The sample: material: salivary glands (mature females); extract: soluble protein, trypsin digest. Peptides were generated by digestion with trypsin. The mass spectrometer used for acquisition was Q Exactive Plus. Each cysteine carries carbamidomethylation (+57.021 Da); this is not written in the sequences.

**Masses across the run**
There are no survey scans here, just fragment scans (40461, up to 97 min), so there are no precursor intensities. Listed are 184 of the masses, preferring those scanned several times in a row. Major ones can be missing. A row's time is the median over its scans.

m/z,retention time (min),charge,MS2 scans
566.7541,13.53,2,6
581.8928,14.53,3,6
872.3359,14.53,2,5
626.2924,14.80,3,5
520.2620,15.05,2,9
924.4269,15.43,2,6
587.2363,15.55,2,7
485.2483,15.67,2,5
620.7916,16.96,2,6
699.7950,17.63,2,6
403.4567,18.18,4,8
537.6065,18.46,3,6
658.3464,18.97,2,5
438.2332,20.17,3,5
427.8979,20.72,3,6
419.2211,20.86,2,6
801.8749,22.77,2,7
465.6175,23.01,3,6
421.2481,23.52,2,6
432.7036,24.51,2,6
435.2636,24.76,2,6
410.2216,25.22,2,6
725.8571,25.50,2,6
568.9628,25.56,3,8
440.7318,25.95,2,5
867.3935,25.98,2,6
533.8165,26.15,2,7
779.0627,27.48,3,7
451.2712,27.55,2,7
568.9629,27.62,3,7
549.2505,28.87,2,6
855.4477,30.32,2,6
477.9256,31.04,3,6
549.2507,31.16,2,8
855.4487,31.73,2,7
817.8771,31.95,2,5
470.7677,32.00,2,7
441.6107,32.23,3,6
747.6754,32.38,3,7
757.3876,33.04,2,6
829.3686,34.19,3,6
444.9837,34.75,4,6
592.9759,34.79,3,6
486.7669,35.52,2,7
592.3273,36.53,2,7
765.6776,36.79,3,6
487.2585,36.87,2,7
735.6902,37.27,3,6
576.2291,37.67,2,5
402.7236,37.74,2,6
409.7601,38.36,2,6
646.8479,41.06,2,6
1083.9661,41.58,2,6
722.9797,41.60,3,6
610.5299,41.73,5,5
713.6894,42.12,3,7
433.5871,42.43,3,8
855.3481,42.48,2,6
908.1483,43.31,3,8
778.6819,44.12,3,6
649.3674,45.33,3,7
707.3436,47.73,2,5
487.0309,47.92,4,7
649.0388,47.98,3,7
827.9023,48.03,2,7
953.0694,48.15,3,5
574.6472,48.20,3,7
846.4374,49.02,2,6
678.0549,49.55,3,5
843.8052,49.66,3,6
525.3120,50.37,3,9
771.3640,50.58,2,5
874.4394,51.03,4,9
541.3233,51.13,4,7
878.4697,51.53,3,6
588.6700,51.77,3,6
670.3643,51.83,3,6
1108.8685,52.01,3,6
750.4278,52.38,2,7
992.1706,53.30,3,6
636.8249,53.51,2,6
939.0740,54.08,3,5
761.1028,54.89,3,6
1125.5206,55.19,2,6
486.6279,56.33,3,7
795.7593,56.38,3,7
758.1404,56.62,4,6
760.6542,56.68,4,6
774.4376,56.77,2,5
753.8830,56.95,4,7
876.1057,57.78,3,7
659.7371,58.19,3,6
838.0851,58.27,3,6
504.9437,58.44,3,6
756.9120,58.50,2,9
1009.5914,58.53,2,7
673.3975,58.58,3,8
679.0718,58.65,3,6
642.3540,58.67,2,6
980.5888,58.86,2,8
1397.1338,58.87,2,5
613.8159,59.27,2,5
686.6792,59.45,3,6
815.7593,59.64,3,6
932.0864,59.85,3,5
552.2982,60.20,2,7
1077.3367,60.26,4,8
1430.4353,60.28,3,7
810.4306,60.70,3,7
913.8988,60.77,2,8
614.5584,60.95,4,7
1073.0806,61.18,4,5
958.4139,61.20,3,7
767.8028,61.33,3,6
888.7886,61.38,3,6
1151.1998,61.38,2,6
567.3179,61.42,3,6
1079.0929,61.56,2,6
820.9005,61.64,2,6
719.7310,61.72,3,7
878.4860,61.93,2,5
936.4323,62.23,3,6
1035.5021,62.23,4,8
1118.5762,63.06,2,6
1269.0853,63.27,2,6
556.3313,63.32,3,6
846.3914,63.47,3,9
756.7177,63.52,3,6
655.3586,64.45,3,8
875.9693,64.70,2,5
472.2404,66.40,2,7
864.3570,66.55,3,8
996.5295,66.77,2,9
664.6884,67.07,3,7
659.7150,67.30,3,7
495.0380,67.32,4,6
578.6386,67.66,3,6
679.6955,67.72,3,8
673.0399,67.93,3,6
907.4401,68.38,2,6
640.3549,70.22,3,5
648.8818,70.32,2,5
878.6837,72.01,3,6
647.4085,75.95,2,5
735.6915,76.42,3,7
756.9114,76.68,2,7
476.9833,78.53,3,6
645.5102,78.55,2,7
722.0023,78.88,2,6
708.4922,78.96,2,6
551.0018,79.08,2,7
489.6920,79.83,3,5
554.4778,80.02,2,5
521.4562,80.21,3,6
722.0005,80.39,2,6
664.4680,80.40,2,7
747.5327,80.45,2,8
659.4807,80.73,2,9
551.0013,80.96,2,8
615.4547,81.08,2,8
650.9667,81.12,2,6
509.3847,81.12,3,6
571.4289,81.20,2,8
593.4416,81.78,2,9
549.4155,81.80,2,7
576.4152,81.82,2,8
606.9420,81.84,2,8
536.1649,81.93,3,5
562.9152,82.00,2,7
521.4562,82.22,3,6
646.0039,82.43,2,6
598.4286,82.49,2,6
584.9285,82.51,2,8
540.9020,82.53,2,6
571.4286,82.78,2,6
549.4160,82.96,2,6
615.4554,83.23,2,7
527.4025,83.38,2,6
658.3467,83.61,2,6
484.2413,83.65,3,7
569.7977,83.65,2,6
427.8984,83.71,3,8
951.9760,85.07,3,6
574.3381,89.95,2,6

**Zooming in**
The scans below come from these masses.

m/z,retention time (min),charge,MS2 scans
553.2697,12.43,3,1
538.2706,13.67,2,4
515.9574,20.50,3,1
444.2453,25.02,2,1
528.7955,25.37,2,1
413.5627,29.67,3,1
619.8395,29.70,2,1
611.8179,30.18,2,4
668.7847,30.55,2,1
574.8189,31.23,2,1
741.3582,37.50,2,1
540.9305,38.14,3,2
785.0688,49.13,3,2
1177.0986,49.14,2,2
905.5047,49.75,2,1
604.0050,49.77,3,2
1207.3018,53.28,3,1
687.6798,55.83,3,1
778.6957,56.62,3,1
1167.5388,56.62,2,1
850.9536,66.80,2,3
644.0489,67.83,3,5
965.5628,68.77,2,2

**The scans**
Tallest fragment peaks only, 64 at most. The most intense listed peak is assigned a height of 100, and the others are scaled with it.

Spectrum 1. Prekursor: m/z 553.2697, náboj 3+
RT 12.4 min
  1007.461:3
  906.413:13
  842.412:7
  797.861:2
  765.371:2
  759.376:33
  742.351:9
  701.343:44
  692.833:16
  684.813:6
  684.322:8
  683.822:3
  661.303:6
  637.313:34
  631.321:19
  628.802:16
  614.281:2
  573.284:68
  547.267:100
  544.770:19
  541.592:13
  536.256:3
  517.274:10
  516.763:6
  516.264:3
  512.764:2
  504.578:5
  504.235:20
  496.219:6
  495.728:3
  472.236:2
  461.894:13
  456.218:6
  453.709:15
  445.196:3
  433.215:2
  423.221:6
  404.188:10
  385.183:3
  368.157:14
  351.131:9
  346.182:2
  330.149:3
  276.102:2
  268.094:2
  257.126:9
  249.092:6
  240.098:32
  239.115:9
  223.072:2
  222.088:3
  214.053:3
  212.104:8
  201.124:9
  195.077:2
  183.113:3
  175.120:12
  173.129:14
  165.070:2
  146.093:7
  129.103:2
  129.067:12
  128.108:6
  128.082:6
Ranked matches:
1. QQQQQTELDMVPGR | 0.90
Assigned peaks:
547.267 precursor-H2O^3
573.284 y10^2
701.343 y12^2
637.313 y11^2
240.098 b2-NH3
628.802 y11-NH3^2
692.833 y12-NH3^2
368.157 b3-NH3
175.120 y1
239.115 b2-H2O
742.351 b6
257.126 b2
496.219 b4-NH3
385.183 b3
765.371 y13^2

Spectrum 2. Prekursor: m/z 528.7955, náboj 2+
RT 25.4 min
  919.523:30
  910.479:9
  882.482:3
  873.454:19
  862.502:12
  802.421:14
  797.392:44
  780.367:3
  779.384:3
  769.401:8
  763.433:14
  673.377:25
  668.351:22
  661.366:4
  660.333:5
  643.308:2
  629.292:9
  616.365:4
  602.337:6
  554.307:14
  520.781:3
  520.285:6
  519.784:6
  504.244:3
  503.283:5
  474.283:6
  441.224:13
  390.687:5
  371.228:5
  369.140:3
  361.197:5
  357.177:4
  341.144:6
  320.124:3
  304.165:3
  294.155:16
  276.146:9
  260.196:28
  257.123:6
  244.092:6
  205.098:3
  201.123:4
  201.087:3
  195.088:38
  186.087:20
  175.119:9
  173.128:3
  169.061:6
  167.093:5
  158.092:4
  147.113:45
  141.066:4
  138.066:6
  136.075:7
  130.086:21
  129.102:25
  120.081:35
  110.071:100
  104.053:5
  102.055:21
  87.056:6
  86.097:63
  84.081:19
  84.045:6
Ranked matches:
1. HGVFLNEIK | 0.99
Assigned peaks:
110.071 immonium H
86.097 immonium L/I
147.113 y1
797.392 b7
195.088 b2
120.081 immonium F
919.523 y8
260.196 y2
129.102 y1-H2O
668.351 b6
130.086 y1-NH3
102.055 immonium E
84.081 immonium K-NH3
294.155 b3
554.307 b5
763.433 y6
441.224 b4
862.502 y7
276.146 b3-H2O
910.479 b8
769.401 a7
520.285 precursor-NH3^2
84.045 immonium E-H2O
244.092 int(NE)
519.784 precursor-H2O^2
87.056 immonium N
503.283 y4
167.093 a2
390.687 b7-NH3^2
371.228 y3-H2O
357.177 int(LNE)
616.365 y5
779.384 b7-H2O
882.482 a8
504.244 int(FLNE)
780.367 b7-NH3
304.165 int(GVF)
Probably mixed in: ANAEAQLWR [z=2] - y1 175.119, b2 186.087, b3 257.123, y2 361.197, y3 474.283, y4 602.337, y5 673.377, y6 802.421, y7 873.454

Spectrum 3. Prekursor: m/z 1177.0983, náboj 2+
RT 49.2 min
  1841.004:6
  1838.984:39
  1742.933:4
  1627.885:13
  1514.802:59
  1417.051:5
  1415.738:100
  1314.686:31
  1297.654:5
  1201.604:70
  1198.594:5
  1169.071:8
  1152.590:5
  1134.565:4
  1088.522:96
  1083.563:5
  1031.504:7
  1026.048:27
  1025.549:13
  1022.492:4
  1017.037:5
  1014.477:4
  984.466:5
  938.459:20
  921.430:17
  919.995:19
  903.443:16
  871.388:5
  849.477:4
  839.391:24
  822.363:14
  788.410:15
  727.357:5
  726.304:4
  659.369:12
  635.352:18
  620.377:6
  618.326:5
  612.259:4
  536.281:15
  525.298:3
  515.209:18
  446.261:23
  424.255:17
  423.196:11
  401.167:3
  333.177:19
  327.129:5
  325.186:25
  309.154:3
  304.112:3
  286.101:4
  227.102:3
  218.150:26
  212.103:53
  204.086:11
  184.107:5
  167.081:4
Ranked matches:
1. STDPNPNLVTIIGQDENVLDAK | 0.99
Assigned peaks:
1415.738 y13
1088.522 y10
1201.604 y11
1514.802 y14
212.103 int(PN)
1838.984 y17
1314.686 y12
1026.048 y19^2 iso1
218.150 y2
325.186 int(PNL)
839.391 b8
446.261 y4
938.459 b9
333.177 y3
919.995 y17^2
515.209 b5
635.352 int(PNPNLV)
921.430 b9-NH3
424.255 int(PNLV)
903.443 y8
788.410 y7
536.281 int(PNPNL)
822.363 b8-NH3
1025.549 y19^2
1627.885 y15
659.369 y6
423.196 int(PNPN)
1031.504 y9
184.107 int(PN-CO)
1152.590 b11
1297.654 y12-NH3
327.129 int(DPN)
1017.037 y19-NH3^2
1134.565 b11-H2O
1014.477 y9-NH3
612.259 b6
286.101 b3-H2O
726.304 b7
304.112 b3
401.167 b4
309.154 int(PNP)

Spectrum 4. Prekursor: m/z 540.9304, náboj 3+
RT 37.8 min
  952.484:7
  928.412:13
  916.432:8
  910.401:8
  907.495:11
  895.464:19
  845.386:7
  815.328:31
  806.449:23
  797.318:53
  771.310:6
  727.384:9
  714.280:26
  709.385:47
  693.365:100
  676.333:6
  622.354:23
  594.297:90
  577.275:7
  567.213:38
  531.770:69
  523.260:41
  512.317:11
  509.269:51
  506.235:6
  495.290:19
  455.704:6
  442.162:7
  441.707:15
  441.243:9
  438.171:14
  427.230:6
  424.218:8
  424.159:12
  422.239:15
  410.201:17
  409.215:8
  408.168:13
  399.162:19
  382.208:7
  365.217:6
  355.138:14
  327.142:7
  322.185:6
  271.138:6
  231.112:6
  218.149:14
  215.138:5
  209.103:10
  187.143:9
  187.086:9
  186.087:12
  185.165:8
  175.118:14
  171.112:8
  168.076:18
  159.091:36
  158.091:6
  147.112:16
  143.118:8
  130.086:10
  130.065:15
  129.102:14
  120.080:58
Ranked matches:
1. HANDEFTIVANSFR | 0.99
Assigned peaks:
693.365 y6
594.297 y5
120.080 immonium F
797.318 b7-H2O
523.260 y4
567.213 b5
815.328 b7
714.280 b6
806.449 y7
399.162 b7-H2O^2
175.118 y1
438.171 b4
408.168 b7^2
928.412 b8
186.087 int(AN)
907.495 y8
209.103 b2
187.143 int(TI-CO)
910.401 b8-H2O
409.215 y3
143.118 int(VA-CO)
171.112 int(VA)
577.275 y5-NH3
676.333 y6-NH3
455.704 b8-H2O^2
506.235 y4-NH3
158.091 y1-NH3
322.185 y2
215.138 int(TI)

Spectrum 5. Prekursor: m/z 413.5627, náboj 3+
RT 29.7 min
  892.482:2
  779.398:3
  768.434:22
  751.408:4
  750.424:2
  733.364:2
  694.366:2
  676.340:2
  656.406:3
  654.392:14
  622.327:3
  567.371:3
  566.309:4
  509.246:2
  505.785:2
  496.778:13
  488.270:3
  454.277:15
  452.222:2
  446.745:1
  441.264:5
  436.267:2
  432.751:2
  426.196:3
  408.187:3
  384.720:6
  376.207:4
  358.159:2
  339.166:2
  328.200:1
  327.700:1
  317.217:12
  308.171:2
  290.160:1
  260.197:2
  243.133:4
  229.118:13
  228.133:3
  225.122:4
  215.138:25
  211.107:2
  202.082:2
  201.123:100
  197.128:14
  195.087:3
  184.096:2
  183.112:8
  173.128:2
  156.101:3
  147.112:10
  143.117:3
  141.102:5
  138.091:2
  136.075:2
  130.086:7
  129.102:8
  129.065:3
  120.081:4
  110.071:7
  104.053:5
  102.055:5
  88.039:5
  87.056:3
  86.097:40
Ranked matches:
1. DLEINSIHGLK | 0.99
Assigned peaks:
201.123 a2
86.097 immonium L/I
215.138 int(LE-CO)
768.434 y7
454.277 y4
654.392 y6
496.778 y9-H2O^2
229.118 b2
317.217 y3
147.112 y1
129.102 y1-H2O
110.071 immonium H
130.086 y1-NH3
384.720 y7^2
441.264 y8^2
88.039 a1
102.055 immonium E
376.207 y7-NH3^2
243.133 int(LE)
225.122 int(LE-H2O)
751.408 y7-NH3
87.056 immonium N
195.087 int(HG)
228.133 int(IN)
308.171 int(IHG)
505.785 y9^2
358.159 b3
260.197 y2
436.267 y4-H2O
211.107 b2-H2O
432.751 y8-NH3^2
750.424 y7-H2O
452.222 int(NSIH)
202.082 int(NS)
327.700 y6^2

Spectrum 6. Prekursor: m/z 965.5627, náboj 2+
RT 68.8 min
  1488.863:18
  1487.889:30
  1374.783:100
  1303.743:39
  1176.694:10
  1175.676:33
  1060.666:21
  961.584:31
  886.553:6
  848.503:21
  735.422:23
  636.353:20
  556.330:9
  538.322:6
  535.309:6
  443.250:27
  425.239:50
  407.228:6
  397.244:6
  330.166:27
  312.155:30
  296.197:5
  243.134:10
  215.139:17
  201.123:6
Ranked matches:
1. ELSLIAQDVIIVTSSLTK | 0.99
Assigned peaks:
1374.783 y13
425.239 b4-H2O
1303.743 y12
1175.676 y11
961.584 y9
1487.889 y14
312.155 b3-H2O
443.250 b4
330.166 b3
735.422 y7
1060.666 y10
848.503 y8
636.353 y6
215.139 a2
243.134 b2
556.330 b5
538.322 b5-H2O
201.123 int(LS)
535.309 y5

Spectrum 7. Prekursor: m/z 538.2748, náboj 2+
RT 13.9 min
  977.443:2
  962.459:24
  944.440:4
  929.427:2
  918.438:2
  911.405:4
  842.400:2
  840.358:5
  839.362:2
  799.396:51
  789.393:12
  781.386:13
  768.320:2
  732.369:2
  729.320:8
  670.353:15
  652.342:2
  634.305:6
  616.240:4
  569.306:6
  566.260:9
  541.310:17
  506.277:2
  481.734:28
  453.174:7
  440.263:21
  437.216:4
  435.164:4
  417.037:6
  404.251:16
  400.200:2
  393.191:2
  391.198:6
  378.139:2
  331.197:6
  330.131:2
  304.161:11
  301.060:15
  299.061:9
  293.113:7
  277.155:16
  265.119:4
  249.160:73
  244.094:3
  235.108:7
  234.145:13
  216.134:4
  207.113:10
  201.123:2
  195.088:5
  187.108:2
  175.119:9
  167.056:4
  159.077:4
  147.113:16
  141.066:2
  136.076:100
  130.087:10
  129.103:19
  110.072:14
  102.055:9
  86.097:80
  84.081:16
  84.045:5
Ranked matches:
1. LYEEHGISK | 0.99
Assigned peaks:
136.076 immonium Y
86.097 immonium L/I
249.160 a2
799.396 y7
481.734 y8^2
962.459 y8
129.103 y1-H2O
541.310 y5
277.155 b2
147.113 y1
84.081 immonium K-NH3
404.251 y4
670.353 y6
110.072 immonium H
234.145 y2
781.386 y7-H2O
130.087 y1-NH3
102.055 immonium E
729.320 b6
293.113 int(YE)
453.174 int(EEHG)
391.198 y7-H2O^2
195.088 int(HG)
84.045 immonium E-H2O
216.134 y2-H2O
265.119 int(YE-CO)
437.216 int(EHGI)
944.440 y8-H2O
842.400 b7
652.342 y6-H2O
201.123 int(IS)
400.200 y7^2

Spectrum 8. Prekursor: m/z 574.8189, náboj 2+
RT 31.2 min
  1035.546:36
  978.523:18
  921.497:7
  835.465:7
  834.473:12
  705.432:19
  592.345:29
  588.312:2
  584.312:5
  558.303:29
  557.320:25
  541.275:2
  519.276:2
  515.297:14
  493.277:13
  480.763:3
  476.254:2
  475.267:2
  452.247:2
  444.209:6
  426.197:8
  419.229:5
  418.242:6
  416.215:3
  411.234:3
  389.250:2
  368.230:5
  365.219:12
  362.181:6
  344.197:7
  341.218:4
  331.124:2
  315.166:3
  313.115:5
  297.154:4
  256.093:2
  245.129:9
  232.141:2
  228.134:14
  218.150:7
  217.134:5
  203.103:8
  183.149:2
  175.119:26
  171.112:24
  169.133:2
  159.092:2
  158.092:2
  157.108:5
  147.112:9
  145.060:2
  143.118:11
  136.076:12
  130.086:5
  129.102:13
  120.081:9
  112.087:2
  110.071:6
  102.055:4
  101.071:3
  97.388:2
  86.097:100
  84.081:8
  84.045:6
Ranked matches:
1. LGGSEIVQFAK | 0.99
Assigned peaks:
86.097 immonium L/I
1035.546 y10
592.345 y5
171.112 b2
705.432 y6
978.523 y9
228.134 b3
493.277 y4
129.102 y1-H2O
365.219 y3
834.473 y7
143.118 a2
147.112 y1
120.081 immonium F
426.197 b5-H2O
84.081 immonium K-NH3
218.150 y2
921.497 y8
444.209 b5
84.045 immonium E-H2O
130.086 y1-NH3
341.218 int(IVQ)
102.055 immonium E
297.154 b4-H2O
315.166 b4
101.071 immonium Q
416.215 a5
480.763 y9-H2O^2
476.254 y4-NH3
331.124 int(GGSE)
475.267 y4-H2O
145.060 int(GS)
452.247 y8-H2O^2

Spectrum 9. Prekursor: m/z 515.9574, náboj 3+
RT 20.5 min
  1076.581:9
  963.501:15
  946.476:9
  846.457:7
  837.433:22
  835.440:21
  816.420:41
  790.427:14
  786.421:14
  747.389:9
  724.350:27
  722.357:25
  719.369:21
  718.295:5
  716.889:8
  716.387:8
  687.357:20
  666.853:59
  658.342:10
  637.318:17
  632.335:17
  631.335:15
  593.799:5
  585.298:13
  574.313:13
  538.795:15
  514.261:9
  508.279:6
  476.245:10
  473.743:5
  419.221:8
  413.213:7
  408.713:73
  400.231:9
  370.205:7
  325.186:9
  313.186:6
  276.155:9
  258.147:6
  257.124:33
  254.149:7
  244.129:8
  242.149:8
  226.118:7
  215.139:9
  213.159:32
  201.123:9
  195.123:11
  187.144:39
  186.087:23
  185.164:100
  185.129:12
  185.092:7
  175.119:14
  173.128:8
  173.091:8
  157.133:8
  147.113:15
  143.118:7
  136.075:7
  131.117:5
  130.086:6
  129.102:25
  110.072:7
Ranked matches:
1. LVANALQLHATHEK picked at isotope +1 | 0.99
Assigned peaks:
185.164 a2
666.853 y12^2
257.124 int(ANA)
213.159 b2
129.102 y1-H2O
722.357 y6
186.087 int(AN)
835.440 y7
631.335 y11^2
538.795 y9^2
963.501 y8
147.113 y1
574.313 y10^2
585.298 y5
185.129 int(AL)
658.342 y12-NH3^2
514.261 y4
946.476 y8-NH3
276.155 y2
1076.581 y9
173.091 int(AT)
716.889 y13^2 iso1
157.133 int(AL-CO)
716.387 y13^2
242.149 int(LQ)
110.072 immonium H
370.205 int(ANAL)
413.213 y3
130.086 y1-NH3
258.147 y2-H2O
313.186 int(ALQ)
473.743 y8-NH3^2

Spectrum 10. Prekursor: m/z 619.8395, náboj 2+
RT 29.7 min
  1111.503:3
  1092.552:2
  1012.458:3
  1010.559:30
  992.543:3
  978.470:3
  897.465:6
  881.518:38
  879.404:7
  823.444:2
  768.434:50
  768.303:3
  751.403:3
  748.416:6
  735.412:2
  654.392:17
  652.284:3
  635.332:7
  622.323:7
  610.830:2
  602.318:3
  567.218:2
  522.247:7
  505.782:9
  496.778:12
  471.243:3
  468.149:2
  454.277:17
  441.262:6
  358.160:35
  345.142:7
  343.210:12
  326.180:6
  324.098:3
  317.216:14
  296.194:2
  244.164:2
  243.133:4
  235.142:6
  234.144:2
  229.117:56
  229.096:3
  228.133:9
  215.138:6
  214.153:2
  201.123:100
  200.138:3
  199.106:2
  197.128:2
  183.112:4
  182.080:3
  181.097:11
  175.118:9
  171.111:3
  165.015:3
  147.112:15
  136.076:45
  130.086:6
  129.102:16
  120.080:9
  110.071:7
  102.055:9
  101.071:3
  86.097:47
Same neutral mass as scan 5, at another charge and at about the same time. The peaks in common include scan 5's b3, y1, y3, y4, y6, y7, y8^2 and y9^2.
Ranked matches:
1. DLEINSIHGLK | 0.99
Assigned peaks:
201.123 a2
229.117 b2
768.434 y7
86.097 immonium L/I
881.518 y8
358.160 b3
1010.559 y9
654.392 y6
454.277 y4
129.102 y1-H2O
147.112 y1
317.216 y3
496.778 y9-H2O^2
505.782 y9^2
228.133 int(IN)
102.055 immonium E
110.071 immonium H
215.138 int(LE-CO)
130.086 y1-NH3
441.262 y8^2
243.133 int(LE)
200.138 int(IN-CO)
751.403 y7-NH3
471.243 b4
992.543 y9-H2O
171.111 int(GL)
610.830 precursor-H2O^2

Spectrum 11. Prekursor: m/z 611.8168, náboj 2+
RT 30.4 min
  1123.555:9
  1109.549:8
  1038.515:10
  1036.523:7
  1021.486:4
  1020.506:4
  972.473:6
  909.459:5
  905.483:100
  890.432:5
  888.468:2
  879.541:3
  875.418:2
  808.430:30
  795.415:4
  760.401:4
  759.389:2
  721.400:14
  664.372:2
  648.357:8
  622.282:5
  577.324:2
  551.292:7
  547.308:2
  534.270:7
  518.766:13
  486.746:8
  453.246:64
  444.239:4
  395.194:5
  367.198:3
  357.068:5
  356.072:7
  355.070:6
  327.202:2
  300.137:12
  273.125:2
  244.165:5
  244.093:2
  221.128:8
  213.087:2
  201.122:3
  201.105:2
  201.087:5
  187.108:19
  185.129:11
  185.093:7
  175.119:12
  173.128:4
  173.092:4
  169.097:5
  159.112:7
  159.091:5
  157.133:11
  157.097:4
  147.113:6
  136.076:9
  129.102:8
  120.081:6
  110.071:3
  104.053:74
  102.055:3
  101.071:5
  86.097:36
Ranked matches:
1. VSMPSGINYVR | 0.99
Assigned peaks:
905.483 y8
104.053 immonium M
453.246 y8^2
86.097 immonium L/I
808.430 y7
187.108 b2
721.400 y6
518.766 y9^2
175.119 y1
300.137 b3-H2O
1123.555 y10
136.076 immonium Y
551.292 y4
159.112 a2
1036.523 y9
185.093 int(PS)
534.270 y4-NH3
169.097 b2-H2O
157.097 int(PS-CO)
444.239 y8-H2O^2
664.372 y5

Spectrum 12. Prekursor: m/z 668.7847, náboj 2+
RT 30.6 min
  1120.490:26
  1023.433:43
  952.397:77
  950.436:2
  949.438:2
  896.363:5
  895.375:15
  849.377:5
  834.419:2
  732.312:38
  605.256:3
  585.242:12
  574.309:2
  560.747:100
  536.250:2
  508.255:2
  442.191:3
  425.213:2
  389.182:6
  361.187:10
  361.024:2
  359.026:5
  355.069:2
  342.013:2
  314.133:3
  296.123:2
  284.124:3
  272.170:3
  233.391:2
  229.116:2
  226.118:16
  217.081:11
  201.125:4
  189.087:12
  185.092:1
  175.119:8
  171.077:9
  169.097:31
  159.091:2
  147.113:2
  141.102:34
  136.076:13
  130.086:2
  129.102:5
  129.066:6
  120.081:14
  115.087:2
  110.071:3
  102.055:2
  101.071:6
Ranked matches:
1. TDPAGYFCSYR | 0.99
Assigned peaks:
560.747 y9^2
952.397 y7
1023.433 y8
732.312 y5
141.102 int(PA-CO)
169.097 int(PA)
1120.490 y9
226.118 int(PAG)
895.375 y6
120.081 immonium F
136.076 immonium Y
585.242 y4
189.087 a2
217.081 b2
175.119 y1
101.071 int(AG-CO)
129.066 int(AG)
389.182 int(PAGY)
284.124 int(DPA)
605.256 b6
442.191 b5
314.133 b3
296.123 b3-H2O
536.250 int(PAGYF)
425.213 y3

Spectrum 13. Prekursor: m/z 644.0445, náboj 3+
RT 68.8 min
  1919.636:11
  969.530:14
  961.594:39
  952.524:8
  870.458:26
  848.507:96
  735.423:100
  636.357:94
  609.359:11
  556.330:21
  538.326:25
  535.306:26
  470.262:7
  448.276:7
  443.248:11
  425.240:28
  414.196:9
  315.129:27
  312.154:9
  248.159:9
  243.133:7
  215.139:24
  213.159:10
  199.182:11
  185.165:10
The same neutral mass as scan 6, in a different charge state and at about the same time. Recurring here: scan 6's b2, b4, b5, y5, y6, y7, y8 and y9.
Ranked matches:
1. ELSLIAQDVIIVTSSLTK | 0.99
Assigned peaks:
735.423 y7
848.507 y8
636.357 y6
961.594 y9
425.240 b4-H2O
315.129 int(AQD)
870.458 b8
535.306 y5
538.326 b5-H2O
215.139 a2
556.330 b5
969.530 b9
443.248 b4
609.359 b6-H2O
185.165 int(VI-CO)
213.159 int(VI)
312.154 b3-H2O
248.159 y2
414.196 int(AQDV)
243.133 b2
448.276 y4

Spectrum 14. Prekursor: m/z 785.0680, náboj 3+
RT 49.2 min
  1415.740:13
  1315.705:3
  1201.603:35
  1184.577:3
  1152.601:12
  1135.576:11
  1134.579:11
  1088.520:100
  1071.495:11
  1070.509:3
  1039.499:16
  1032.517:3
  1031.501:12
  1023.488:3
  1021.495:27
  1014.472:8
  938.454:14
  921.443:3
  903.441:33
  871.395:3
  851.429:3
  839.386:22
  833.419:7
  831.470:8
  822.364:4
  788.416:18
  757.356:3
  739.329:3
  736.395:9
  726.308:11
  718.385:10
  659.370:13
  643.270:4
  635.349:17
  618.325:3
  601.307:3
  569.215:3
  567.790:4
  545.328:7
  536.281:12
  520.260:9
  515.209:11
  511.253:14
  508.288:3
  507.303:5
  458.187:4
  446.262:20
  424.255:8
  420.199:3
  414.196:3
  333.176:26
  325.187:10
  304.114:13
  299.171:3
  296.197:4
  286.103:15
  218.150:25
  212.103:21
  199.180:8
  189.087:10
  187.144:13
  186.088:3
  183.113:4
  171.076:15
Same neutral mass as scan 3, at another charge and at about the same time. The peaks in common include that scan's y4, y6, y7, y8, y9, y10, y11 and y13.
Ranked matches:
1. STDPNPNLVTIIGQDENVLDAK | 0.99
Assigned peaks:
1088.520 y10
1201.603 y11
903.441 y8
1021.495 b10-H2O
333.176 y3
218.150 y2
839.386 b8
212.103 int(PN)
446.262 y4
788.416 y7
635.349 int(PNPNLV)
1039.499 b10
286.103 b3-H2O
171.076 b2-H2O
938.454 b9
659.370 y6
304.114 b3
1415.740 y13
536.281 int(PNPNL)
1031.501 y9
1152.601 b11
1135.576 b11-H2O iso1
515.209 b5
1071.495 y10-NH3
726.308 b7
1134.579 b11-H2O
189.087 b2
325.187 int(PNL)
424.255 int(PNLV)
1014.472 y9-NH3
545.328 y5
822.364 b8-NH3
458.187 int(DENV)
1070.509 y10-H2O
601.307 y11^2
1184.577 y11-NH3
414.196 int(IGQD)
186.088 int(GQ)
299.171 int(IGQ)

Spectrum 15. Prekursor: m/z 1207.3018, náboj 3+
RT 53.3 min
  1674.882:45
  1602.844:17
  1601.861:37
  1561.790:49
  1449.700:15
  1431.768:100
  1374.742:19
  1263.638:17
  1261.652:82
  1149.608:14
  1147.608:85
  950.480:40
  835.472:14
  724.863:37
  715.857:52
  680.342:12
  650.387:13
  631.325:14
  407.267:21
Ranked matches:
1. FAAEEFRVPAATSAIITNEGIGINPSQNAGSVFLK | 0.90
Assigned peaks:
1431.768 y14
1147.608 y11
1261.652 y12
715.857 b14-H2O^2
1561.790 b15
1674.882 b16
950.480 b8
724.863 b14^2
1601.861 y16
407.267 y3
1374.742 y13
835.472 y8
631.325 y12^2
650.387 y6
680.342 b13-H2O^2

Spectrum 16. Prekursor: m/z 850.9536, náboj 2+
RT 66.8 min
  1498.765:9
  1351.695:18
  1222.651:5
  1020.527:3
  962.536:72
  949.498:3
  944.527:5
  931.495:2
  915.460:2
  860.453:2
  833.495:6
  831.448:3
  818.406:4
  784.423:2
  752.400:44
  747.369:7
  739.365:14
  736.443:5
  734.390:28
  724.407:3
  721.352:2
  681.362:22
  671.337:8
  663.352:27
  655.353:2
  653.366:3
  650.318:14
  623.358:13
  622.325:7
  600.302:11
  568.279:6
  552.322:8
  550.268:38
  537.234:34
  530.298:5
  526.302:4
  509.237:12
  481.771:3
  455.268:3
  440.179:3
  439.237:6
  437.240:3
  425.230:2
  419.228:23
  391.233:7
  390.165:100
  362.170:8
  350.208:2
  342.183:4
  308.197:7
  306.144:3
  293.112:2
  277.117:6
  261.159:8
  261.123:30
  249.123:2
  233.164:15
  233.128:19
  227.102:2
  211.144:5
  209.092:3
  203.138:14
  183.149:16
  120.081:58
Ranked matches:
1. EPPIMLAPIPYEFIA | 0.99
Assigned peaks:
390.165 int(PYE)
962.536 b9
120.081 immonium F
752.400 b7
550.268 b5-H2O
537.234 int(PYEF)
261.123 int(PY)
734.390 b7-H2O
663.352 b6-H2O
419.228 b4-H2O
681.362 b6
233.128 int(PY-CO)
1351.695 b12
183.149 int(PI-CO)
233.164 int(FI-CO)
203.138 y2
739.365 y6
650.318 int(PYEFI)
623.358 int(PPIMLA)
600.302 int(PIPYE)
1498.765 b13
552.322 int(PPIML)
261.159 int(FI)
747.369 int(PIPYEF)
308.197 int(PPI)
439.237 int(PPIM)
277.117 int(EF)
568.279 b5
211.144 int(PI)
944.527 b9-H2O
1222.651 b11
342.183 int(PIM)
526.302 int(PIMLA)
653.366 a6
306.144 b3-H2O
949.498 y8
831.448 b8-H2O
724.407 a7
455.268 int(PIML)
440.179 int(YEF)
437.240 b4
209.092 b2-H2O
931.495 y8-H2O
249.123 int(EF-CO)
227.102 b2
293.112 int(YE)
350.208 y3
721.352 y6-H2O

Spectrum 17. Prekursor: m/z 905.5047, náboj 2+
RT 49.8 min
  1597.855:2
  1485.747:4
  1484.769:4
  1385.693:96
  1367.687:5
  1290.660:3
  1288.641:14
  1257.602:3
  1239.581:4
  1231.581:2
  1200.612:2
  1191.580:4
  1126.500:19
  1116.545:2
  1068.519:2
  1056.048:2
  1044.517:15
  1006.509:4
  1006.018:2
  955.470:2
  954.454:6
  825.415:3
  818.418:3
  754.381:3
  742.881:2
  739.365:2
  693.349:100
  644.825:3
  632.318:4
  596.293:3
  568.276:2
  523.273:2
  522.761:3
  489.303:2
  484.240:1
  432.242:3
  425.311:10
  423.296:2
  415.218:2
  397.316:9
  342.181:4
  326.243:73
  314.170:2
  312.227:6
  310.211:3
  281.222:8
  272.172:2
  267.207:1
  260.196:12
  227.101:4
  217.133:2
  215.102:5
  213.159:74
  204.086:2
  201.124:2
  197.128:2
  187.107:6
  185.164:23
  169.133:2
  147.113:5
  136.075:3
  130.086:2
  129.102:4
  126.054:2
Ranked matches:
1. IVIVPPFPESVAEGDLK | 0.99
Assigned peaks:
693.349 y13^2
1385.693 y13
213.159 b2
326.243 b3
185.164 a2
1044.517 y10
1288.641 y12
260.196 y2
425.311 b4
397.316 a4
312.227 int(VIV)
187.107 int(SV)
147.113 y1
1367.687 y13-H2O
129.102 y1-H2O
342.181 int(PPF)
1484.769 y14
1191.580 y11
227.101 int(PE)
632.318 y6
310.211 int(IVP)
818.418 y8
596.293 y11^2
432.242 y4
522.761 y10^2
644.825 y12^2
130.086 y1-NH3
568.276 int(PPFPE)
169.133 int(VP-CO)
197.128 int(VP)
415.218 y4-NH3
742.881 y14^2
1597.855 y15
484.240 int(PESVA)

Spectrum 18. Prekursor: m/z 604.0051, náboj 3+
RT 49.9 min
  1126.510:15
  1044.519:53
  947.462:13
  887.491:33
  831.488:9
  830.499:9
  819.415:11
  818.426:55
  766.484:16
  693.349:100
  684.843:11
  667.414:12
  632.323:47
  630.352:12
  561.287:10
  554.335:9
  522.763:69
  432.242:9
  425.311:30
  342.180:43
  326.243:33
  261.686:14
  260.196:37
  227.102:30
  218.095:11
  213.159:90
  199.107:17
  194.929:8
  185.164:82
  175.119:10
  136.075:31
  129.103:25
Same neutral mass as scan 17, at another charge and at about the same time. The peaks in common include scan 17's b4, y2, y4, y6, y8, y10, y10^2 and y13^2.
Ranked matches:
1. IVIVPPFPESVAEGDLK | 0.99
Assigned peaks:
693.349 y13^2
213.159 b2
185.164 a2
522.763 y10^2
818.426 y8
1044.519 y10
632.323 y6
342.180 int(PPF)
260.196 y2
326.243 b3
425.311 b4
227.102 int(PE)
129.103 y1-H2O
199.107 int(PE-CO)
766.484 b7
947.462 y9
561.287 y5
432.242 y4

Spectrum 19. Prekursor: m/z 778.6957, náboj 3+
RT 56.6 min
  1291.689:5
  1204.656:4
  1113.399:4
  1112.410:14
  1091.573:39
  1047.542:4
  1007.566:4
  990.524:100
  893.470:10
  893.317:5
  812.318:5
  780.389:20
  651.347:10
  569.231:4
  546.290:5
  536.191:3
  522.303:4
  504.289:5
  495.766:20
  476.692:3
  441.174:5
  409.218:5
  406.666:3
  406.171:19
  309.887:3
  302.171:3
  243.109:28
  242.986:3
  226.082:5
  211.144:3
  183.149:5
Ranked matches:
1. NQYYGGECASITPLEELFSR | 0.99
Assigned peaks:
990.524 y8
1091.573 y9
243.109 b2
780.389 y6
495.766 y8^2
406.171 b3
1112.410 b10-H2O
651.347 y5
893.470 y7
546.290 y9^2
226.082 b2-NH3
1291.689 y11
441.174 int(YYGG)
183.149 int(PL-CO)
409.218 y3
504.289 y4-H2O
812.318 b7
1113.399 b10-NH3
1204.656 y10
522.303 y4
569.231 b4
211.144 int(PL)
302.171 int(SIT)

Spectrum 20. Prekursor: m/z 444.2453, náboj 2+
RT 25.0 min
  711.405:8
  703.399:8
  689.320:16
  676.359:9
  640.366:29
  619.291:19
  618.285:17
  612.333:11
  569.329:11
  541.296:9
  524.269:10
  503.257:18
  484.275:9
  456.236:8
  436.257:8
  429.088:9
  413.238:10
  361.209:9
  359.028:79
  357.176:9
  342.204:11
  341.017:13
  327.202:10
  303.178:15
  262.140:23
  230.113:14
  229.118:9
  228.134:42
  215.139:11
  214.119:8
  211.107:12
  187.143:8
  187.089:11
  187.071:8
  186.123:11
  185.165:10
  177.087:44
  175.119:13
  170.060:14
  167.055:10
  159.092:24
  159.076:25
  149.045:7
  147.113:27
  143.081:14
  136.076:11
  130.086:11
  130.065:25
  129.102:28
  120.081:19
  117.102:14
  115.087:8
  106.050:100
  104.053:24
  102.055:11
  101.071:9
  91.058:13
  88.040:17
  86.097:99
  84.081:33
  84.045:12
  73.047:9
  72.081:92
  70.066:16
Ranked matches: unknown

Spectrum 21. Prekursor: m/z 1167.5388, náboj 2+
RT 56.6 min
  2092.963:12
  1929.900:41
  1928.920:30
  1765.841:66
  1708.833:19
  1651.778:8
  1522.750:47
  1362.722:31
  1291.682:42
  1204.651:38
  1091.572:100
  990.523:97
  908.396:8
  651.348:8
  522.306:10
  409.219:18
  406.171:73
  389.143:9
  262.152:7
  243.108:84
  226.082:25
Same neutral mass as scan 19, at another charge and at about the same time. The peaks in common include scan 19's b3, y3, y4, y5, y8, y9, y10 and y11.
Ranked matches:
1. NQYYGGECASITPLEELFSR | 0.99
Assigned peaks:
1091.572 y9
990.523 y8
243.108 b2
406.171 b3
1765.841 y16
1522.750 y13
1291.682 y11
1204.651 y10
1362.722 y12
1928.920 y17
226.082 b2-NH3
1708.833 y15
409.219 y3
522.306 y4
389.143 b3-NH3
651.348 y5
1651.778 y14
262.152 y2

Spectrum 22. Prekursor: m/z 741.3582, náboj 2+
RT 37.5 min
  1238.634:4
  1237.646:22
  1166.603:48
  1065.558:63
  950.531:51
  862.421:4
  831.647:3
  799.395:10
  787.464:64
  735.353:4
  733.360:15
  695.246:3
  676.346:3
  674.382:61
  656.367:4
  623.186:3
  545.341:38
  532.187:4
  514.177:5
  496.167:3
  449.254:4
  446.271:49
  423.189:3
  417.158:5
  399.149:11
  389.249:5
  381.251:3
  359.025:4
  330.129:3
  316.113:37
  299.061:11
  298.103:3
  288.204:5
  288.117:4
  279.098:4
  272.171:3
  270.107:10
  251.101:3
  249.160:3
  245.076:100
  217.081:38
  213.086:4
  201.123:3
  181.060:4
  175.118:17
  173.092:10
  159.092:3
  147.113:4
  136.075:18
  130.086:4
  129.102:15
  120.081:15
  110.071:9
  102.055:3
Ranked matches:
1. DEATDYLEVGTLR | 0.99
Assigned peaks:
245.076 b2
787.464 y7
1065.558 y9
674.382 y6
950.531 y8
446.271 y4
1166.603 y10
217.081 a2
545.341 y5
316.113 b3
1237.646 y11
136.075 immonium Y
175.118 y1
399.149 b4-H2O
173.092 int(AT)
417.158 b4
514.177 b5-H2O
389.249 y3
288.204 y2
279.098 int(DY)
288.117 a3
532.187 b5
656.367 y6-H2O
102.055 immonium E
695.246 b6
298.103 b3-H2O
251.101 int(DY-CO)

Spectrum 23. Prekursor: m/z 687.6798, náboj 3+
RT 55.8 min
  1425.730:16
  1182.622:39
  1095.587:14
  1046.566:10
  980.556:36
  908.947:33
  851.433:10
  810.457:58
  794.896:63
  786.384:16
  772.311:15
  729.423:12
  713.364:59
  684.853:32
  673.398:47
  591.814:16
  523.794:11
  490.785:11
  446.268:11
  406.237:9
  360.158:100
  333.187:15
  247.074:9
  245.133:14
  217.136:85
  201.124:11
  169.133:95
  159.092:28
Ranked matches:
1. LMDLYGWSN[+0.9840]GIHNLITGR | 0.99
Assigned peaks:
360.158 b3
217.136 a2
794.896 y14^2
713.364 y13^2
810.457 y7
673.398 y6
1182.622 y11
980.556 y9
908.947 y16^2
684.853 y12^2
159.092 immonium W
786.384 y14-NH3^2
1425.730 y13
591.814 y11^2
333.187 y3
1095.587 y10
245.133 b2
490.785 y9^2
446.268 y4
851.433 y15^2
247.074 int(MD)

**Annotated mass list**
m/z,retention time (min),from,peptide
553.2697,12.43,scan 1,QQQQQTELDMVPGR
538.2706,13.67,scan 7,LYEEHGISK
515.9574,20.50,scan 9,LVANALQLHATHEK picked at isotope +1
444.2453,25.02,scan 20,unknown
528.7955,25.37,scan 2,HGVFLNEIK
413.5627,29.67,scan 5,DLEINSIHGLK
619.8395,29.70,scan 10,DLEINSIHGLK
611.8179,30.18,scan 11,VSMPSGINYVR
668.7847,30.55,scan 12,TDPAGYFCSYR
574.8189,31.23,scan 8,LGGSEIVQFAK
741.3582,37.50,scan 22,DEATDYLEVGTLR
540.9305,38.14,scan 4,HANDEFTIVANSFR
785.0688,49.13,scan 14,STDPNPNLVTIIGQDENVLDAK
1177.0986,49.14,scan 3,STDPNPNLVTIIGQDENVLDAK
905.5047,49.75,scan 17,IVIVPPFPESVAEGDLK
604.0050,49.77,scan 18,IVIVPPFPESVAEGDLK
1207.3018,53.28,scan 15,FAAEEFRVPAATSAIITNEGIGINPSQNAGSVFLK
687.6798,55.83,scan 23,LMDLYGWSN[+0.9840]GIHNLITGR
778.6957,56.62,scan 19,NQYYGGECASITPLEELFSR
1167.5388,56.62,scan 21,NQYYGGECASITPLEELFSR
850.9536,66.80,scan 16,EPPIMLAPIPYEFIA
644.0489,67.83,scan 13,ELSLIAQDVIIVTSSLTK
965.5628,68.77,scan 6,ELSLIAQDVIIVTSSLTK